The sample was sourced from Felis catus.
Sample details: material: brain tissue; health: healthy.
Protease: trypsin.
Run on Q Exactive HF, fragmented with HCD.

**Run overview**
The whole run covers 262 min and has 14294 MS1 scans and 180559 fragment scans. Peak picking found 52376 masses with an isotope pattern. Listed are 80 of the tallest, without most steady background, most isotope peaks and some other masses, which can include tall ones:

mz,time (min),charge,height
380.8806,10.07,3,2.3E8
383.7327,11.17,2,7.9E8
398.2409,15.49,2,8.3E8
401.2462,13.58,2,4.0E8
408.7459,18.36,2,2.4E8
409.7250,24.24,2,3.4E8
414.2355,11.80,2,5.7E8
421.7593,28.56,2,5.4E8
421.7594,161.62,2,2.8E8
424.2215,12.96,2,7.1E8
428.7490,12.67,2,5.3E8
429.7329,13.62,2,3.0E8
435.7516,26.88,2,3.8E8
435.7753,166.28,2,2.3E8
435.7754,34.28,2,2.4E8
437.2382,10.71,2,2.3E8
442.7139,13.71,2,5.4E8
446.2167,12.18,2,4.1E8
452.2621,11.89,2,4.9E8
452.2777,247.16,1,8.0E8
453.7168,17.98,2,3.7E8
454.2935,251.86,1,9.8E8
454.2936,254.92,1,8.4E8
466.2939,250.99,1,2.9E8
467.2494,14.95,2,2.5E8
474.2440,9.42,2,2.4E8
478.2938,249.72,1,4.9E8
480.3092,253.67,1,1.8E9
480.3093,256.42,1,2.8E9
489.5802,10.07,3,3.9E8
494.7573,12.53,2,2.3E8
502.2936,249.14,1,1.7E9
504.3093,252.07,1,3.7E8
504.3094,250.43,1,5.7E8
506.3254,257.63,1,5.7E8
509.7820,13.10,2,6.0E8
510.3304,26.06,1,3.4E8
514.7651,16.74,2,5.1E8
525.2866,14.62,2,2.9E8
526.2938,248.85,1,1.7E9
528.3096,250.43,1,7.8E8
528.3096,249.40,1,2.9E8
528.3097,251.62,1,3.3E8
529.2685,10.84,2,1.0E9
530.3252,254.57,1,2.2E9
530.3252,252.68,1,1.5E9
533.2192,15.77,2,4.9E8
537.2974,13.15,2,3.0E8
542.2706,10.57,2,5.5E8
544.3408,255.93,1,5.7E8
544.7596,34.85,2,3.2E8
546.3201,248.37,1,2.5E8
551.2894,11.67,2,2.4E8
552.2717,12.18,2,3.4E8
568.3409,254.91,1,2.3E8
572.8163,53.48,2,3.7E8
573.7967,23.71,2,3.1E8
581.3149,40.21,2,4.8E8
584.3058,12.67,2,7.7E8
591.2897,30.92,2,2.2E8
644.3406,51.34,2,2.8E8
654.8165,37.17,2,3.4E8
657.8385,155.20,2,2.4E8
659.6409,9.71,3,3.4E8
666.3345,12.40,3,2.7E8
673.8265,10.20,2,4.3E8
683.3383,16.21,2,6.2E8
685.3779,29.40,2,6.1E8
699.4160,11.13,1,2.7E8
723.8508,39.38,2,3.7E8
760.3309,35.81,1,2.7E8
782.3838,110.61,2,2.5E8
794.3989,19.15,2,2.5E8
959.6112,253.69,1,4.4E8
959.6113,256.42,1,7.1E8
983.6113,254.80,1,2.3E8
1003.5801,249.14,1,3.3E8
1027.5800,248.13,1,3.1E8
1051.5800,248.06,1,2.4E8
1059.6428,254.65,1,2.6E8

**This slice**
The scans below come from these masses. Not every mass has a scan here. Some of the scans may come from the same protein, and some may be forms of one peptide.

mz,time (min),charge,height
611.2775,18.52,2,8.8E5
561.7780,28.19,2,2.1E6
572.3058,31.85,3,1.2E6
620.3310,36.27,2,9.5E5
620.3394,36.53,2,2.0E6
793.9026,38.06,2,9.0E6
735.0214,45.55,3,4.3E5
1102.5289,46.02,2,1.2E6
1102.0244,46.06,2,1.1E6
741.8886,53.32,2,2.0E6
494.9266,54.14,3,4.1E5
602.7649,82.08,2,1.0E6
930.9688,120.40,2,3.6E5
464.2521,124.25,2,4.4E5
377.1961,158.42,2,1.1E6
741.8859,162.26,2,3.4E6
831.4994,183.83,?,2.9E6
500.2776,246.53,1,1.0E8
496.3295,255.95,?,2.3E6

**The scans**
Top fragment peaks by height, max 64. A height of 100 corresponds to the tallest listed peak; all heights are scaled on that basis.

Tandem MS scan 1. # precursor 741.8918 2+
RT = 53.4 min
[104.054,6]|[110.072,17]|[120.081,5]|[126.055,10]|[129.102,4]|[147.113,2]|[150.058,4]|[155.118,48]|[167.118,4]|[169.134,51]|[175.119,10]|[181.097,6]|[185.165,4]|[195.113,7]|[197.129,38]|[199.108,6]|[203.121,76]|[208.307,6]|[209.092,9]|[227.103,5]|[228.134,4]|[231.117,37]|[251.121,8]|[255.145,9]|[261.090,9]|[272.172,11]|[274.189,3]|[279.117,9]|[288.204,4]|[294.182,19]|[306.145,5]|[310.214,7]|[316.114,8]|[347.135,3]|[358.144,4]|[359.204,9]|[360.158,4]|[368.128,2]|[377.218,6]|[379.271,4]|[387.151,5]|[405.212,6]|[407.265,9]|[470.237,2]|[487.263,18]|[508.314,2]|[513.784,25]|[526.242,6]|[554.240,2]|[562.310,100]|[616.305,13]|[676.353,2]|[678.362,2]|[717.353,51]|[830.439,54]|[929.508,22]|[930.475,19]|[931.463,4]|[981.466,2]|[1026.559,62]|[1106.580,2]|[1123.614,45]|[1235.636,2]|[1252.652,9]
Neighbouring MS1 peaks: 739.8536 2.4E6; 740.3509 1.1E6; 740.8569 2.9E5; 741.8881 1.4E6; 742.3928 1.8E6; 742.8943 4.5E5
Annotated peaks:
y(1) +R	175.119
y(2) +P	272.172
y(3) +S	359.204
y(4) +Q	487.263
y(5) +E	616.305
y(6) +T	717.353
y(7) +I	830.439
y(8) +V	929.508
y(9) +P	1026.559
y(9)++	513.784
y(10) +P	1123.614
y(10)++	562.310
y(11) +E	1252.652
b(2) +VM	231.117
b(3) +E	360.158
y(2)-NH3	255.145
y(4)-NH3	470.237
y(10)-NH3	1106.580
y(11)-NH3	1235.636
a(2)	203.121
internal PP-CO	167.118
internal PV-CO	169.134
internal PP	195.113
internal PV	197.129
internal EP-CO	199.108
internal EP-H2O	209.092
internal EP	227.103
internal ME	261.090
internal PPV	294.182
internal PVI	310.214
internal MEP	358.144
internal PPVI	407.265
internal PPVIT	508.314
imm(M)	104.054
Candidate peptides:
1) VMEPPVITEQSPR, 0.99
Protein: L1 cell adhesion molecule (L1CAM, A0ABI7VRW1)

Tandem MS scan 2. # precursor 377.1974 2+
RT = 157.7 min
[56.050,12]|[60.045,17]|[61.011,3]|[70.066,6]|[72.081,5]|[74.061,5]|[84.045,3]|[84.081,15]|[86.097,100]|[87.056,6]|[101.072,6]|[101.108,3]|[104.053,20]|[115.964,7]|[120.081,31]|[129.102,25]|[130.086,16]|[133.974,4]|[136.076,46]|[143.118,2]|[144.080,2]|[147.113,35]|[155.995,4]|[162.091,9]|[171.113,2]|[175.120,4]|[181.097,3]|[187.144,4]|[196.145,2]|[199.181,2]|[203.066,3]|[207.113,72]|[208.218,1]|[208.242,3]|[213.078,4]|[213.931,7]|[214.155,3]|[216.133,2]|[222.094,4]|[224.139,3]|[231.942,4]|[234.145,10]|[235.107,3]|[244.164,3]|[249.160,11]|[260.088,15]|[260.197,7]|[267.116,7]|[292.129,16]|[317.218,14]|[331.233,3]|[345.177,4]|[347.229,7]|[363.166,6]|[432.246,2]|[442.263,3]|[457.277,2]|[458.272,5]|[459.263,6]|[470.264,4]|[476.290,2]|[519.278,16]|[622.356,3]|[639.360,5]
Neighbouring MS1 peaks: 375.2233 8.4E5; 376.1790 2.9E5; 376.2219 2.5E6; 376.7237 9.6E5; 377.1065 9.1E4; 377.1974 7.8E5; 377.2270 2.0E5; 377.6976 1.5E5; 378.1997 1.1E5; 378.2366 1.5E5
Annotated peaks:
y(1) +K	147.113
y(2) +S	234.145
y(3) +L	347.229
y(5) +GD	519.278
b(2) +SF	235.107
b(3) +G	292.129
y(1)-H2O	129.102
y(1)-NH3	130.086
y(2)-H2O	216.133
a(1)	60.045
a(2)	207.113
imm(K-NH3)	84.081
imm(L/I)	86.097
imm(K)	101.108
imm(F)	120.081
Candidate peptides:
1) SFGDLSK, 0.95
Protein: Polypeptide N-acetylgalactosaminyltransferase (GALNT3, A0ABI7ZA48)

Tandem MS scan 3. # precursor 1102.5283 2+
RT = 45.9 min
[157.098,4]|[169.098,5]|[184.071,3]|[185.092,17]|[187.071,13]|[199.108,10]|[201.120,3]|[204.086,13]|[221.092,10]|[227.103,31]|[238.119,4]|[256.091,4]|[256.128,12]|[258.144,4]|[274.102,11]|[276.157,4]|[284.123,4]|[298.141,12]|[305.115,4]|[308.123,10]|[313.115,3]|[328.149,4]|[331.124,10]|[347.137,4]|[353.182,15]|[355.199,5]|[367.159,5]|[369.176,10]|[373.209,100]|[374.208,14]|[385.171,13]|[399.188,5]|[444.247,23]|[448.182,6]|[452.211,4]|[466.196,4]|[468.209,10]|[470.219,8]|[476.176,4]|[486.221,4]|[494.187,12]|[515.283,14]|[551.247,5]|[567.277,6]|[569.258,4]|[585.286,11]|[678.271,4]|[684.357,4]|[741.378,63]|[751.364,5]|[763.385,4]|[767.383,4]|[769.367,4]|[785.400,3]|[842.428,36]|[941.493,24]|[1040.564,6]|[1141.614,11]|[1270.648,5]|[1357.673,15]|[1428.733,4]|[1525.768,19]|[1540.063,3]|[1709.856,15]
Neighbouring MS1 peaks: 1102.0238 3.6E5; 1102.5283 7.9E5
Annotated peaks:
y(2) +EK	276.157
y(3) +P	373.209
y(4) +A	444.247
y(5) +A	515.283
y(7) +PE	741.378
y(8) +T	842.428
y(9) +V	941.493
y(10) +V	1040.564
y(11) +T	1141.614
y(12) +E	1270.648
y(13) +S	1357.673
y(14) +A	1428.733
y(15) +P	1525.768
y(15)++	763.385
y(17) +PS	1709.856
b(2) +YG	221.092
b(3) +S	308.123
b(5) +GE	494.187
b(7) +PS	678.271
y(2)-H2O	258.144
y(3)-H2O	355.199
b(4)-H2O	347.137
b(5)-H2O	476.176
a(5)	466.196
internal PS-CO	157.098
internal PA	169.098
internal PS	185.092
internal GE	187.071
internal TP	199.108
internal EP	227.103
internal SPA-H2O	238.119
internal SGE-H2O	256.091
internal SPA	256.128
internal SGE	274.102
internal GEP	284.123
internal PEA	298.141
internal TPE	328.149
internal GSGE	331.124
internal PSPA	353.182
internal PEAA	369.176
internal PASE	385.171
internal TPEA	399.188
internal PASET	486.221
internal PSPASE	569.258
internal PASETV	585.286
Candidate peptides:
1) YGSGEPSPASETVVTPEAAPEK at M+1, 0.99
Protein: L1 cell adhesion molecule (L1CAM, A0ABI7VRW1)

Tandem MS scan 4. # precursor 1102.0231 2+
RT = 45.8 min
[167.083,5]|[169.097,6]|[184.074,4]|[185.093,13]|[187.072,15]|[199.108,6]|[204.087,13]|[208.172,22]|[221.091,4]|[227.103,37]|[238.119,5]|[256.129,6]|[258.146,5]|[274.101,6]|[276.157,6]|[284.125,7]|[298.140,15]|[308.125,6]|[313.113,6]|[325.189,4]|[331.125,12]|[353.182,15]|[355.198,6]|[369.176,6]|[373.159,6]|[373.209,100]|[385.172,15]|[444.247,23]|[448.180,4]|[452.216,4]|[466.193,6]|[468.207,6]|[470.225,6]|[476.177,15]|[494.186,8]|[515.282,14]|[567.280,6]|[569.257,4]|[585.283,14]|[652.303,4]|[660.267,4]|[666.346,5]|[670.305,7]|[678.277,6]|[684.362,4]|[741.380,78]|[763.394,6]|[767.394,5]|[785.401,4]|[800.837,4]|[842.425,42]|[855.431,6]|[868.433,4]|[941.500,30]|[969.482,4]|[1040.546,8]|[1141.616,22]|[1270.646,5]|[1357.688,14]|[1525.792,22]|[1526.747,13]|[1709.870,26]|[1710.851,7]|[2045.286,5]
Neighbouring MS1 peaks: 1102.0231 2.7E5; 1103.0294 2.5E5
Annotated peaks:
y(2) +EK	276.157
y(3) +P	373.209
y(4) +A	444.247
y(5) +A	515.282
y(7) +PE	741.380
y(8) +T	842.425
y(9) +V	941.500
y(10) +V	1040.546
y(11) +T	1141.616
y(12) +E	1270.646
y(13) +S	1357.688
y(15) +PA	1525.792
y(15)++	763.394
y(17) +PS	1709.870
y(17)++	855.431
b(2) +YG	221.091
b(3) +S	308.125
b(5) +GE	494.186
b(7) +PS	678.277
y(2)-H2O	258.146
y(3)-H2O	355.198
b(5)-H2O	476.177
b(7)-H2O	660.267
a(5)	466.193
internal PS-H2O	167.083
internal PA	169.097
internal PS	185.093
internal GE	187.072
internal TP	199.108
internal EP	227.103
internal SPA-H2O	238.119
internal SPA	256.129
internal GEP	284.125
internal PEA	298.140
internal GSGE	331.125
internal PSPA	353.182
internal PEAA	369.176
internal PASE	385.172
internal PSPASE	569.257
Candidate peptides:
1) YGSGEPSPASETVVTPEAAPEK, 0.99
Protein: L1 cell adhesion molecule (L1CAM, A0ABI7VRW1)

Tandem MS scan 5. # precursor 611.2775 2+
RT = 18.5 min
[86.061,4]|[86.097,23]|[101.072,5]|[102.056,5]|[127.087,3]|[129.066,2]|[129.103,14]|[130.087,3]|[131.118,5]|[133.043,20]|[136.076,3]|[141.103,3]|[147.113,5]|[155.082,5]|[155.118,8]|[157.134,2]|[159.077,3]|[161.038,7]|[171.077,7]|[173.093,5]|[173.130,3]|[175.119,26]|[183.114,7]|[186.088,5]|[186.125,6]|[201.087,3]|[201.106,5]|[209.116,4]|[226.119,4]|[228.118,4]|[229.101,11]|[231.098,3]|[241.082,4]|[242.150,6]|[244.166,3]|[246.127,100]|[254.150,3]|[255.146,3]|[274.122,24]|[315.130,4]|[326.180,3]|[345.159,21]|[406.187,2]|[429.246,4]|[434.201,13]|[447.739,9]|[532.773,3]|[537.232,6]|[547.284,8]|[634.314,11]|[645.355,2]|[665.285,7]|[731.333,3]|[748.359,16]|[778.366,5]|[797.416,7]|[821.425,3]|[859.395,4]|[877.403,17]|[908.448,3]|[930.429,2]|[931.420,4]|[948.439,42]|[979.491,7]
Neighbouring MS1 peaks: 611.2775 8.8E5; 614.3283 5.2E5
Annotated peaks:
y(1) +R	175.119
y(4) +GSD	434.201
y(5) +L	547.284
y(6) +S	634.314
y(7) +N	748.359
y(8) +E	877.403
y(9) +A	948.439
b(2) +C(cam)L	274.122
b(3) +A	345.159
y(7)-NH3	731.333
y(8)-H2O	859.395
y(9)-H2O	930.429
y(9)-NH3	931.420
a(1)	133.043
a(2)	246.127
internal AE-CO	173.093
internal AE	201.087
internal AEN	315.130
imm(L/I)	86.097
imm(E)	102.056
Candidate peptides:
1) C(cam)LAENSLGSDR, 0.99
Protein: L1 cell adhesion molecule (L1CAM, A0ABI7VRW1)

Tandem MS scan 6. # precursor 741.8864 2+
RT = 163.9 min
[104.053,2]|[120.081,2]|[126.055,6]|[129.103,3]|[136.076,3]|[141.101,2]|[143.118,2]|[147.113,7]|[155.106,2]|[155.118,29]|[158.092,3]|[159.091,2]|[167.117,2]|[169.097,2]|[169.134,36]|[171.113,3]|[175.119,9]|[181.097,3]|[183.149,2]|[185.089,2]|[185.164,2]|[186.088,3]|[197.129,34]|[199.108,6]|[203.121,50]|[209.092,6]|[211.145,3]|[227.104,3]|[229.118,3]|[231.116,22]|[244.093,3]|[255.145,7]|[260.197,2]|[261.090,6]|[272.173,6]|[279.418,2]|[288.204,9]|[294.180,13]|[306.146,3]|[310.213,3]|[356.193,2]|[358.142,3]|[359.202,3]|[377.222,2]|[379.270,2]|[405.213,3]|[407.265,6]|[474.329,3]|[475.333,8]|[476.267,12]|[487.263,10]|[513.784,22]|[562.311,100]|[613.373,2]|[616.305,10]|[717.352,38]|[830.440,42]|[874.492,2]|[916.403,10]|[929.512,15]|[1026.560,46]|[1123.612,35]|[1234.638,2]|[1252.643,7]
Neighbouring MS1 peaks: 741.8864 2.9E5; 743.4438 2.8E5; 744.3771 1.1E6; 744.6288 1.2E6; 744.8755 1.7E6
The same precursor as scan 1, but 110 min later. Shared peaks include that scan's y(6), y(7), y(8), y(9), y(9)++, y(10), y(10)++ and y(11).
Annotated peaks:
y(1) +R	175.119
y(2) +P	272.173
y(3) +S	359.202
y(4) +Q	487.263
y(5) +E	616.305
y(6) +T	717.352
y(7) +I	830.440
y(8) +V	929.512
y(9) +P	1026.560
y(9)++	513.784
y(10) +P	1123.612
y(10)++	562.311
y(11) +E	1252.643
b(2) +VM	231.116
y(1)-NH3	158.092
y(2)-NH3	255.145
y(11)-H2O	1234.638
a(2)	203.121
internal PV-CO	169.134
internal PV	197.129
internal EP-CO	199.108
internal EP-H2O	209.092
internal EP	227.104
internal ME	261.090
internal PPV	294.180
internal PVI	310.213
internal MEP	358.142
internal PPVI	407.265
imm(M)	104.053
Candidate peptides:
1) VMEPPVITEQSPR, 0.99
Protein: L1 cell adhesion molecule (L1CAM, A0ABI7VRW1)

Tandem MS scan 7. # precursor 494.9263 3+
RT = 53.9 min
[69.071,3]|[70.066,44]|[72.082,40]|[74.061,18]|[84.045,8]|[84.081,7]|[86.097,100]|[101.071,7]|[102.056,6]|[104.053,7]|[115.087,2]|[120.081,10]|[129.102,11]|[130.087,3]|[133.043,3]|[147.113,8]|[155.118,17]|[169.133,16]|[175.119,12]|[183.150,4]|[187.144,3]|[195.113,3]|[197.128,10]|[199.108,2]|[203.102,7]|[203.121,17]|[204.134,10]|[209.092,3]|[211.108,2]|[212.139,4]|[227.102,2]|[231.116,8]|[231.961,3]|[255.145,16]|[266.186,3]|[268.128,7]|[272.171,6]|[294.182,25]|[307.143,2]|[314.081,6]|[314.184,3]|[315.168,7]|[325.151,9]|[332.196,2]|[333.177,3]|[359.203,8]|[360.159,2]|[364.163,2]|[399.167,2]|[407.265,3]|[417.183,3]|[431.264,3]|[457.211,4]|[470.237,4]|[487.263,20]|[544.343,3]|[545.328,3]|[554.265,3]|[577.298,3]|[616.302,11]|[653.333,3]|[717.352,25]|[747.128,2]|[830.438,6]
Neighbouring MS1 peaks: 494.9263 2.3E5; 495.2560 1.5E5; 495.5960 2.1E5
Same neutral mass as scan 6, at another charge, but 110 min earlier. Shared peaks include that scan's b(2), y(1), y(2), y(3), y(4), y(5), y(6) and y(7).
Annotated peaks:
y(1) +R	175.119
y(2) +P	272.171
y(3) +S	359.203
y(4) +Q	487.263
y(5) +E	616.302
y(6) +T	717.352
y(7) +I	830.438
b(2) +VM	231.116
b(3) +E	360.159
b(4) +P	457.211
b(5) +P	554.265
b(6) +V	653.333
y(2)-NH3	255.145
y(4)-NH3	470.237
a(2)	203.121
internal PV-CO	169.133
internal PP	195.113
internal PV	197.128
internal EP-CO	199.108
internal EP-H2O	209.092
internal EP	227.102
internal PPV	294.182
internal PPVI	407.265
imm(P)	70.066
imm(V)	72.082
imm(T)	74.061
imm(E-H2O)	84.045
imm(L/I)	86.097
imm(Q)	101.071
imm(E)	102.056
imm(M)	104.053
Candidate peptides:
1) VMEPPVITEQSPR, 0.99
Protein: L1 cell adhesion molecule (L1CAM, A0ABI7VRW1)

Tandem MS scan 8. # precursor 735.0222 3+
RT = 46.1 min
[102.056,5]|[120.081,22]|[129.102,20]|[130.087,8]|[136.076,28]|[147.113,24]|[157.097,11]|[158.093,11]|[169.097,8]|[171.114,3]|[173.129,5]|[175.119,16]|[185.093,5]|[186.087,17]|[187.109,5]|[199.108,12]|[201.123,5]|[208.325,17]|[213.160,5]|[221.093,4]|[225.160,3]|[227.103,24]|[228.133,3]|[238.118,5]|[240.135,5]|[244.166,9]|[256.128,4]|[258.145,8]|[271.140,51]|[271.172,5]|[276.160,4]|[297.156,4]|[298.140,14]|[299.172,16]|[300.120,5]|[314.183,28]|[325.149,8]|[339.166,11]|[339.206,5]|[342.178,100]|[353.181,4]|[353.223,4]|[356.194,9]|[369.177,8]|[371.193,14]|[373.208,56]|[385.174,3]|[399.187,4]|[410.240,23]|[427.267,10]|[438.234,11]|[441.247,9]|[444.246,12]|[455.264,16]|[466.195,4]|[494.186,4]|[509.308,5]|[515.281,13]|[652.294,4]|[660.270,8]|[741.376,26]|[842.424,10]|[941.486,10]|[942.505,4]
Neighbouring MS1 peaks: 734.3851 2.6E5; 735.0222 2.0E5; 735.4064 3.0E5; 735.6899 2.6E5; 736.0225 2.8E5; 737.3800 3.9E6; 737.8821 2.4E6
The same neutral mass as scan 4, at another charge and at about the same time. Recurring here: scan 4's b(5), y(2), y(3), y(4), y(5), y(7), y(8) and y(9).
Annotated peaks:
y(1) +K	147.113
y(2) +E	276.160
y(3) +P	373.208
y(3)++	187.109
y(4) +A	444.246
y(5) +A	515.281
y(5)++	258.145
y(7) +PE	741.376
y(7)++	371.193
y(8) +T	842.424
y(9) +V	941.486
b(2) +YG	221.093
b(5) +SGE	494.186
y(1)-H2O	129.102
y(1)-NH3	130.087
b(7)-H2O	660.270
a(5)	466.195
internal SPA-H2O	238.118
internal AAP	240.135
internal SPA	256.128
internal PEA	298.140
internal PSPA	353.181
internal PEAA	369.177
internal PASE	385.174
internal TPEA	399.187
imm(E)	102.056
imm(Y)	136.076
Candidate peptides:
1) YGSGEPSPASETVVTPEAAPEK, 0.90
Protein: L1 cell adhesion molecule (L1CAM, A0ABI7VRW1)

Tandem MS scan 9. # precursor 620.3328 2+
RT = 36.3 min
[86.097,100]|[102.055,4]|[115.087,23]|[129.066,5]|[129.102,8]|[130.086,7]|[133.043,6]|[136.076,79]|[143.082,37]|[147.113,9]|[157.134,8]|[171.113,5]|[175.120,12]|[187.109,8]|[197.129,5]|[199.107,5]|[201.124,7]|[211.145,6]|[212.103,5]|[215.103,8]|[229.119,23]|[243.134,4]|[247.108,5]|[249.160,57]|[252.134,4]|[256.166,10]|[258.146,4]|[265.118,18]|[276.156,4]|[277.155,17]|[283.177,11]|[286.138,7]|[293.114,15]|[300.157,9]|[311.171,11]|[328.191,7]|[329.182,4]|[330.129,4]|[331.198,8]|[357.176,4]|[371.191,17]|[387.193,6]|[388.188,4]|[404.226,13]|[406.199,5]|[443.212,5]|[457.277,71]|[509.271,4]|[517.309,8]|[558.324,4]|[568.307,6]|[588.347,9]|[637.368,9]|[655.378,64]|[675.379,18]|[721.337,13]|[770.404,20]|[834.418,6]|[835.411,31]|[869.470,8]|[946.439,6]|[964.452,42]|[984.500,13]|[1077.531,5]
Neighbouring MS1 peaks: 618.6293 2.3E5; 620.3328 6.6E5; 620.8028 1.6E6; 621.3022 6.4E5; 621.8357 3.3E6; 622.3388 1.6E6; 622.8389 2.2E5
Annotated peaks:
y(1) +K	147.113
y(5)	457.277
y(6) +T	558.324
y(7) +P	655.378
y(7)++	328.191
y(8) +D	770.404
y(9) +V	869.470
y(10) +D	984.500
b(2) +AA	143.082
b(3) +L	256.166
b(4) +D	371.191
y(1)-H2O	129.102
y(1)-NH3	130.086
y(7)-H2O	637.368
a(2)	115.087
internal PT-CO	171.113
internal DV-CO	187.109
internal PT	199.107
internal LD-CO	201.124
internal PGG	212.103
internal DV	215.103
internal LD	229.119
internal ALD	300.157
internal PGGV	311.171
internal DVD	330.129
internal LDVD	443.212
internal PTPGGV	509.271
imm(L/I)	86.097
Candidate peptides:
1) AALDVDPTPGGVK, 0.99
Protein: Diphosphomevalonate decarboxylase (MVD, A0ABI7WEF3)
Further peaks fit a co-eluting peptide: YLEC(cam)SALTQR/2 at m/z 620.80, with y(1) 175.120, b(2) 277.155, y(3) 404.226, b(3) 406.199, y(4) 517.309, y(5) 588.347, y(6) 675.379, y(7) 835.411, y(8) 964.452, y(9) 1077.531

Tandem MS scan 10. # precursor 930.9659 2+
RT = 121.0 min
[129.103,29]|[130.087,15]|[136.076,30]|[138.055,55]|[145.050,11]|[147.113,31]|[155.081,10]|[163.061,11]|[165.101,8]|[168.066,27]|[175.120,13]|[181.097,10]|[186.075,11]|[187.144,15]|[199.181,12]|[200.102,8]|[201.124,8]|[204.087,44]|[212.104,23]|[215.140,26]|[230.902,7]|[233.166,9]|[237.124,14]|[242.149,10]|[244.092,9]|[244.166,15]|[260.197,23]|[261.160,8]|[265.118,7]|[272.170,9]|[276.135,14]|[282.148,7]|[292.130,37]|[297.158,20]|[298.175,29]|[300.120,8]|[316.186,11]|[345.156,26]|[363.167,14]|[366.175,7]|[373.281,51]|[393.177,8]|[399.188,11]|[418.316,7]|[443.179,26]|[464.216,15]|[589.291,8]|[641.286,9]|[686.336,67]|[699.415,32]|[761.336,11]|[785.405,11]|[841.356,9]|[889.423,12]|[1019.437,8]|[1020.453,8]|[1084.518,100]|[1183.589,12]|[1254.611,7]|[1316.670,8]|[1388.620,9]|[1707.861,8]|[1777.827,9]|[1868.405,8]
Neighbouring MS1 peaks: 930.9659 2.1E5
Annotated peaks:
y(1) +K	147.113
y(2) +P	244.166
y(5) +SEE	589.291
y(6) +P	686.336
y(7) +V	785.405
y(10) +PSD	1084.518
y(11) +V	1183.589
y(12) +A	1254.611
b(2) +TI	215.140
b(3) +T	316.186
y(1)-H2O	129.103
y(1)-NH3	130.087
b(3)-H2O	298.175
a(2)	187.144
internal PSD	300.120
internal YQA	363.167
internal TYQ	393.177
internal VPSD	399.188
internal PSEE	443.179
internal TYQA	464.216
imm(Y)	136.076
Candidate peptides:
1) TITYQAVPSDVPSEEPK, 0.99
Protein: Eukaryotic translation initiation factor 2A (EIF2A, A0ABI7WQC4)

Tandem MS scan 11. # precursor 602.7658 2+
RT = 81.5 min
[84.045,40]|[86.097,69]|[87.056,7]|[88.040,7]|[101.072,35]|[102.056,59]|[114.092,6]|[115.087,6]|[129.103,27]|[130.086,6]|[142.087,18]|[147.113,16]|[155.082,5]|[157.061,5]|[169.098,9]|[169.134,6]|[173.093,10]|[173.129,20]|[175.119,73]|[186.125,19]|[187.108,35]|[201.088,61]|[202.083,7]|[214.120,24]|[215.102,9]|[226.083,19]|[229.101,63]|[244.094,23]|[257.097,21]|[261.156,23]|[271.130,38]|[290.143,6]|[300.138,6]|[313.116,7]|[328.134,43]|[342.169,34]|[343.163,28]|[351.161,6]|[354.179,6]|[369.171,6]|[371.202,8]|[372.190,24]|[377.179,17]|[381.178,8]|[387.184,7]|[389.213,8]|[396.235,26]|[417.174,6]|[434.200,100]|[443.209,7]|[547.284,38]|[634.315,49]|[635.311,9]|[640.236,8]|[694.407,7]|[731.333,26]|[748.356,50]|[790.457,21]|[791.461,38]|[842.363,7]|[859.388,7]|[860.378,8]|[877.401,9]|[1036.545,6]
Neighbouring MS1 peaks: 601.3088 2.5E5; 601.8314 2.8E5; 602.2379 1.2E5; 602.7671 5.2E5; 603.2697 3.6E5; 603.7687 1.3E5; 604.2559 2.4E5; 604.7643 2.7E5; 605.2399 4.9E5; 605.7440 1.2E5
Relative to scan 5, the neutral mass is about 17.02 Da lighter. The peaks in common include scan 5's y(1), y(4), y(5), y(6), y(7) and y(8). Moved by the same mass: that scan's b(2) to 257.097, b(3) to 328.134.
Annotated peaks:
y(1) +R	175.119
y(2) +D	290.143
y(3) +S	377.179
y(4) +G	434.200
y(5) +L	547.284
y(6) +S	634.315
y(7) +N	748.356
y(8) +E	877.401
b(2) +C(pyrocam)L	257.097
b(3) +A	328.134
y(4)-NH3	417.174
y(7)-NH3	731.333
y(8)-H2O	859.388
y(8)-NH3	860.378
b(6)-H2O	640.236
a(2)	229.101
a(3)	300.138
internal AE-CO	173.093
internal AE	201.088
internal NS	202.083
internal EN-H2O	226.083
internal EN	244.094
internal NSLG	372.190
imm(E-H2O)	84.045
imm(L/I)	86.097
imm(N)	87.056
imm(D)	88.040
imm(E)	102.056
Candidate peptides:
1) C(pyrocam)LAENSLGSDR, 0.75
Protein: L1 cell adhesion molecule (L1CAM, A0ABI7VRW1), if the peptide is right

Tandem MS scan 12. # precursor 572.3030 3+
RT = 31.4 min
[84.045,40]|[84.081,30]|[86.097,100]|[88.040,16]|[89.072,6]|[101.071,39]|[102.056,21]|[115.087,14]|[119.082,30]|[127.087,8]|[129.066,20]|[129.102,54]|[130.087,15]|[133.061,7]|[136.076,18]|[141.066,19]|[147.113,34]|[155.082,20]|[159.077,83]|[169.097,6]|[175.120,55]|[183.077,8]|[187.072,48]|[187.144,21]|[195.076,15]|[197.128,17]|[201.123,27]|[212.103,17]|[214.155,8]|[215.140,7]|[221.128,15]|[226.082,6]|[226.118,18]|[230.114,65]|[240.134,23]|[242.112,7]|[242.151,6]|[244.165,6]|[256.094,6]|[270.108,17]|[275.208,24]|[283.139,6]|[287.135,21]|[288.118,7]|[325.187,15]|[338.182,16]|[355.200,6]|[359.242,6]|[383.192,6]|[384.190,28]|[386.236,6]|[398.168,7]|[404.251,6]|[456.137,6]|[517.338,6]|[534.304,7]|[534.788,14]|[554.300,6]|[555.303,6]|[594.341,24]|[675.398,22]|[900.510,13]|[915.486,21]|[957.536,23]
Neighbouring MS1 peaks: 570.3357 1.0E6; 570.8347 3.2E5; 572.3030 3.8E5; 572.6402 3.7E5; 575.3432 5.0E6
Annotated peaks:
y(1) +K	147.113
y(2) +K	275.208
y(3) +E	404.251
y(4) +I	517.338
y(6) +SA	675.398
y(8) +PQ	900.510
y(9) +G	957.536
b(2) +DA	187.072
b(3) +T	288.118
y(1)-H2O	129.102
y(1)-NH3	130.087
y(3)-H2O	386.236
y(10)-H2O++	534.304
y(10)-NH3++	534.788
b(3)-H2O	270.108
b(4)-H2O	398.168
a(1)	88.040
a(2)	159.077
internal QGP	283.139
internal TQG	287.135
internal TQGP	384.190
imm(E-H2O)	84.045
imm(K-NH3)	84.081
imm(L/I)	86.097
imm(Q)	101.071
imm(E)	102.056
Candidate peptides:
1) DATQITQGPQSAIEKK, 0.99
Protein: L1 cell adhesion molecule (L1CAM, A0ABI7VRW1)

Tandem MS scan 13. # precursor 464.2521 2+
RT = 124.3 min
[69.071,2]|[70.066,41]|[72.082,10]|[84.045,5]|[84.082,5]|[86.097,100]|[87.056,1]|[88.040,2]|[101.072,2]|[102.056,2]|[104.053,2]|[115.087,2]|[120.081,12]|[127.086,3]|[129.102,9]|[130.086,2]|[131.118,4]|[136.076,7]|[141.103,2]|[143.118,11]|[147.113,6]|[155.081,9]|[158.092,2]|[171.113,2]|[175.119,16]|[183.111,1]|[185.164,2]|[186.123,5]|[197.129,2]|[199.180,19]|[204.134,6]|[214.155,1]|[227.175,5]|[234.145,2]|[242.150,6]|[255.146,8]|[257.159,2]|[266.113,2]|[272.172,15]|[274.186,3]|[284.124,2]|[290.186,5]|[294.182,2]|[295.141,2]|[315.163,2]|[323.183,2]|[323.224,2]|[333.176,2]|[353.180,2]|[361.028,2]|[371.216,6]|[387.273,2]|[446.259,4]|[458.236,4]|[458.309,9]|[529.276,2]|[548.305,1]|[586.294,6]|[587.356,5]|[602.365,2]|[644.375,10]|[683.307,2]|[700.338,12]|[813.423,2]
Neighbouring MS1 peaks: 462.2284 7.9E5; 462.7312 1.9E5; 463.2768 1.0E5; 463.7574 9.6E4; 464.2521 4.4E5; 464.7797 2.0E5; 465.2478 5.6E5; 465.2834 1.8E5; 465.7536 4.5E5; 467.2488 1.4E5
Annotated peaks:
y(1) +R	175.119
y(2) +V	274.186
y(3) +I	387.273
y(4) +A	458.309
y(5) +E	587.356
y(5)++	294.182
y(6) +G	644.375
y(7)++ +P	371.216
b(3) +EGP	284.124
y(1)-NH3	158.092
y(2)-NH3	257.159
b(3)-H2O	266.113
a(1)	102.056
internal GP-CO	127.086
internal GP	155.081
imm(P)	70.066
imm(V)	72.082
imm(E-H2O)	84.045
imm(L/I)	86.097
Candidate peptides:
1) EGPGEAIVR, 0.99
Protein: L1 cell adhesion molecule (L1CAM, A0ABI7VRW1)

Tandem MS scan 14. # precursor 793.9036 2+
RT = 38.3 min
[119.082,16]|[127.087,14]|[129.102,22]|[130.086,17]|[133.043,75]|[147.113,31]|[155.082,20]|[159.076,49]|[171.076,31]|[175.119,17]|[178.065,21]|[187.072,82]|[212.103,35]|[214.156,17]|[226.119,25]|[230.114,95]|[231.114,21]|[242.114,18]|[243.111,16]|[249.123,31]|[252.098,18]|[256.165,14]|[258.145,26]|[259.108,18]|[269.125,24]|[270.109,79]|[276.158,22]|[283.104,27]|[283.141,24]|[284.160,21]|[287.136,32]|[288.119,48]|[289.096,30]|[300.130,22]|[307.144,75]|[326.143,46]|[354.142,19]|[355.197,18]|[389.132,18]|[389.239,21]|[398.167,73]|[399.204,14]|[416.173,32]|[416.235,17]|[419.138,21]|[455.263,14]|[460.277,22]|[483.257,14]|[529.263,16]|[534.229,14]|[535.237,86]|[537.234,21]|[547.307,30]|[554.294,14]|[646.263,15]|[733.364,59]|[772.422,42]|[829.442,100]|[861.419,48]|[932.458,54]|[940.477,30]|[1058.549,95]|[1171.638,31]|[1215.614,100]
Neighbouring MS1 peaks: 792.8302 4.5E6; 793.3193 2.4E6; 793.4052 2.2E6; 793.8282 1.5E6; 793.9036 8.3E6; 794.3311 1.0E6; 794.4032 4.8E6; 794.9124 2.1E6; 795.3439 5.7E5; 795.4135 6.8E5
Relative to scan 12, the neutral mass is about 128.09 Da lighter. Recurring here: that scan's b(2), b(3) and y(1). Moved by the same mass: scan 12's y(3) to 276.158 (y(2) here), y(4) to 389.239 (y(3) here), y(6) to 547.307 (y(5) here), y(8) to 772.422 (y(7) here), y(9) to 829.442 (y(8) here).
Annotated peaks:
y(1) +K	147.113
y(2) +E	276.158
y(3) +I	389.239
y(4) +A	460.277
y(5) +S	547.307
y(7) +PQ	772.422
y(8) +G	829.442
y(10) +TQ	1058.549
y(11) +I	1171.638
b(2) +DA	187.072
b(3) +T	288.119
b(4) +Q	416.173
b(5) +I	529.263
y(1)-H2O	129.102
y(1)-NH3	130.086
y(2)-H2O	258.145
y(9)-NH3	940.477
b(3)-H2O	270.109
b(4)-H2O	398.167
a(2)	159.076
internal TQG-H2O	269.125
internal QGP	283.141
internal TQG	287.136
Candidate peptides:
1) DATQITQGPQSAIEK, 0.99
Protein: L1 cell adhesion molecule (L1CAM, A0ABI7VRW1)

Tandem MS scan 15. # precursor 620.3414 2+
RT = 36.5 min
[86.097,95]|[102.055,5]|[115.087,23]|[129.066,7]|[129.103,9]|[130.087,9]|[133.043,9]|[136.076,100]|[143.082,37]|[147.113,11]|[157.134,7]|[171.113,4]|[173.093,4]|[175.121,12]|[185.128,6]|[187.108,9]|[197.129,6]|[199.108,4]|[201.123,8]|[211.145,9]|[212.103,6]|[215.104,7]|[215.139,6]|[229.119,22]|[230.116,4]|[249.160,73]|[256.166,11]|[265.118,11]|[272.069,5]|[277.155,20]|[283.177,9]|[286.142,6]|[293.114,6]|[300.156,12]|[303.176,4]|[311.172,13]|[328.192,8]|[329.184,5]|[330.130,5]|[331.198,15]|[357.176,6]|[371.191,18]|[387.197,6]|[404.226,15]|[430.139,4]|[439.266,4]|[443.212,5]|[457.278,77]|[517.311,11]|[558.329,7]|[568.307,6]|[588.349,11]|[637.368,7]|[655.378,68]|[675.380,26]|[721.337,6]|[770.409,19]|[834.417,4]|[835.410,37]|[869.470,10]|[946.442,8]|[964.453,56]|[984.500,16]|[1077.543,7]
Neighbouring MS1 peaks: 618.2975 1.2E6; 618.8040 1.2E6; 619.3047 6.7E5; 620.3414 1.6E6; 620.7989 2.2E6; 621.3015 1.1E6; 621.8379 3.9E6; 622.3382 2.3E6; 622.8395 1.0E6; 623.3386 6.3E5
Same precursor as scan 9 and at about the same time. Recurring here: that scan's y(1), y(5), y(6), y(7), y(7)++, y(8), y(9) and y(10).
Annotated peaks:
y(1) +K	147.113
y(5)	457.278
y(6) +T	558.329
y(7) +P	655.378
y(7)++	328.192
y(8) +D	770.409
y(9) +V	869.470
y(10) +D	984.500
b(2) +AA	143.082
b(3) +L	256.166
b(4) +D	371.191
y(1)-H2O	129.103
y(1)-NH3	130.087
y(7)-H2O	637.368
a(2)	115.087
internal PGG	212.103
internal ALD	300.156
internal PGGV	311.172
internal DVD	330.130
internal LDVD	443.212
imm(L/I)	86.097
Candidate peptides:
1) AALDVDPTPGGVK, 0.99
Protein: Diphosphomevalonate decarboxylase (MVD, A0ABI7WEF3)
Further peaks fit a co-eluting peptide: YLEC(cam)SALTQR/2 at m/z 620.80, with y(1) 175.121, b(2) 277.155, y(2) 303.176, y(3) 404.226, y(4) 517.311, y(5) 588.349, y(6) 675.380, y(7) 835.410, y(8) 964.453, y(9) 1077.543

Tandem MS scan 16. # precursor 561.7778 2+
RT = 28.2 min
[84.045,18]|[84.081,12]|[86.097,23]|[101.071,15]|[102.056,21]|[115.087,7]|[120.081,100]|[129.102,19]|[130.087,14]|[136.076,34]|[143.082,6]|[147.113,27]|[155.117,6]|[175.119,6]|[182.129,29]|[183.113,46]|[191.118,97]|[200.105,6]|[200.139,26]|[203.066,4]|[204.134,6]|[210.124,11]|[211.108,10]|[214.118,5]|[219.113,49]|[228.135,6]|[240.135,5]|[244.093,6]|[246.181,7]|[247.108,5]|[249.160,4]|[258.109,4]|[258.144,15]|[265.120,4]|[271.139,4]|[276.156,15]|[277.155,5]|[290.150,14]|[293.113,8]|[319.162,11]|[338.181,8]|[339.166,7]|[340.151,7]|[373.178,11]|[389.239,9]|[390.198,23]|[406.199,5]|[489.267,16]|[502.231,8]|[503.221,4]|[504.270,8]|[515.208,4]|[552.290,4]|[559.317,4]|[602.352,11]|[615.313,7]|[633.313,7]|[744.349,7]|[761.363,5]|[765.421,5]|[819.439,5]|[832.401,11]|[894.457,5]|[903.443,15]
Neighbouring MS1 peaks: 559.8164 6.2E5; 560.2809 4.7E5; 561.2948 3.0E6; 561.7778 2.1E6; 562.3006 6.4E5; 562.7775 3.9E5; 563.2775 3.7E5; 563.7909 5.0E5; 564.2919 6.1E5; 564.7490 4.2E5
Annotated peaks:
y(1) +K	147.113
y(2) +E	276.156
y(3) +L	389.239
y(4) +D	504.270
y(5) +E	633.313
y(6) +Q	761.363
y(7) +A	832.401
y(8) +A	903.443
b(2) +AF	219.113
b(3) +A	290.150
y(1)-H2O	129.102
y(1)-NH3	130.087
y(2)-H2O	258.144
y(6)-NH3	744.349
a(2)	191.118
internal AA-CO	115.087
internal AA	143.082
internal AQ	200.105
internal QE	258.109
internal AAQ	271.139
imm(E-H2O)	84.045
imm(K-NH3)	84.081
imm(L/I)	86.097
imm(Q)	101.071
imm(E)	102.056
imm(F)	120.081
Candidate peptides:
1) AFAAQEDLEK at M+1, 0.90
Protein: a variant or close relative of FERM domain-containing protein (EZR, A0ABI7YAT5)
Further peaks fit a co-eluting peptide: QVEYLVNEK/2 at m/z 561.29, with b(2) 228.135, y(3) 390.198, y(4) 489.267, y(5) 602.352, y(7) 894.457

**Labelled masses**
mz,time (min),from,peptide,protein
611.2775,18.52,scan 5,C(cam)LAENSLGSDR,L1CAM
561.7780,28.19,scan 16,AFAAQEDLEK at M+1,a variant or close relative of EZR
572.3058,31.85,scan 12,DATQITQGPQSAIEKK,L1CAM
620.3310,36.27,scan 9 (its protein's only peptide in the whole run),AALDVDPTPGGVK,MVD (rests on one peptide)
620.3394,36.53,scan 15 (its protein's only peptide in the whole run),AALDVDPTPGGVK,MVD (rests on one peptide)
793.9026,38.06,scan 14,DATQITQGPQSAIEK,L1CAM
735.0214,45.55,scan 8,YGSGEPSPASETVVTPEAAPEK,L1CAM
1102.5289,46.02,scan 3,YGSGEPSPASETVVTPEAAPEK at M+1,L1CAM
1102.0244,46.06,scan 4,YGSGEPSPASETVVTPEAAPEK,L1CAM
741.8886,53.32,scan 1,VMEPPVITEQSPR,L1CAM
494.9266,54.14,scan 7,VMEPPVITEQSPR,L1CAM
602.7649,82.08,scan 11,C(pyrocam)LAENSLGSDR (uncertain),"L1CAM, if the peptide is right"
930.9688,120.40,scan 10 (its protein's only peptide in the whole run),TITYQAVPSDVPSEEPK,EIF2A (rests on one peptide)
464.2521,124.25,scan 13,EGPGEAIVR,L1CAM
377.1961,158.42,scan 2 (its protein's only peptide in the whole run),SFGDLSK,GALNT3 (rests on one peptide)
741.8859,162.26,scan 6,VMEPPVITEQSPR,L1CAM
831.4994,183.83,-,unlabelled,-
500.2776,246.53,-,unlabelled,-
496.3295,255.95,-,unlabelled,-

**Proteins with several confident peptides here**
- Scans 1, 3, 4, 5, 6, 7, 8, 12, 13 and 14: 6 peptides of L1 cell adhesion molecule (L1CAM, A0ABI7VRW1). These scans cover residues 270-282, 551-561, 755-770, 934-955 and 1238-1246 of its 1495 residues. Scan 11 may belong here too.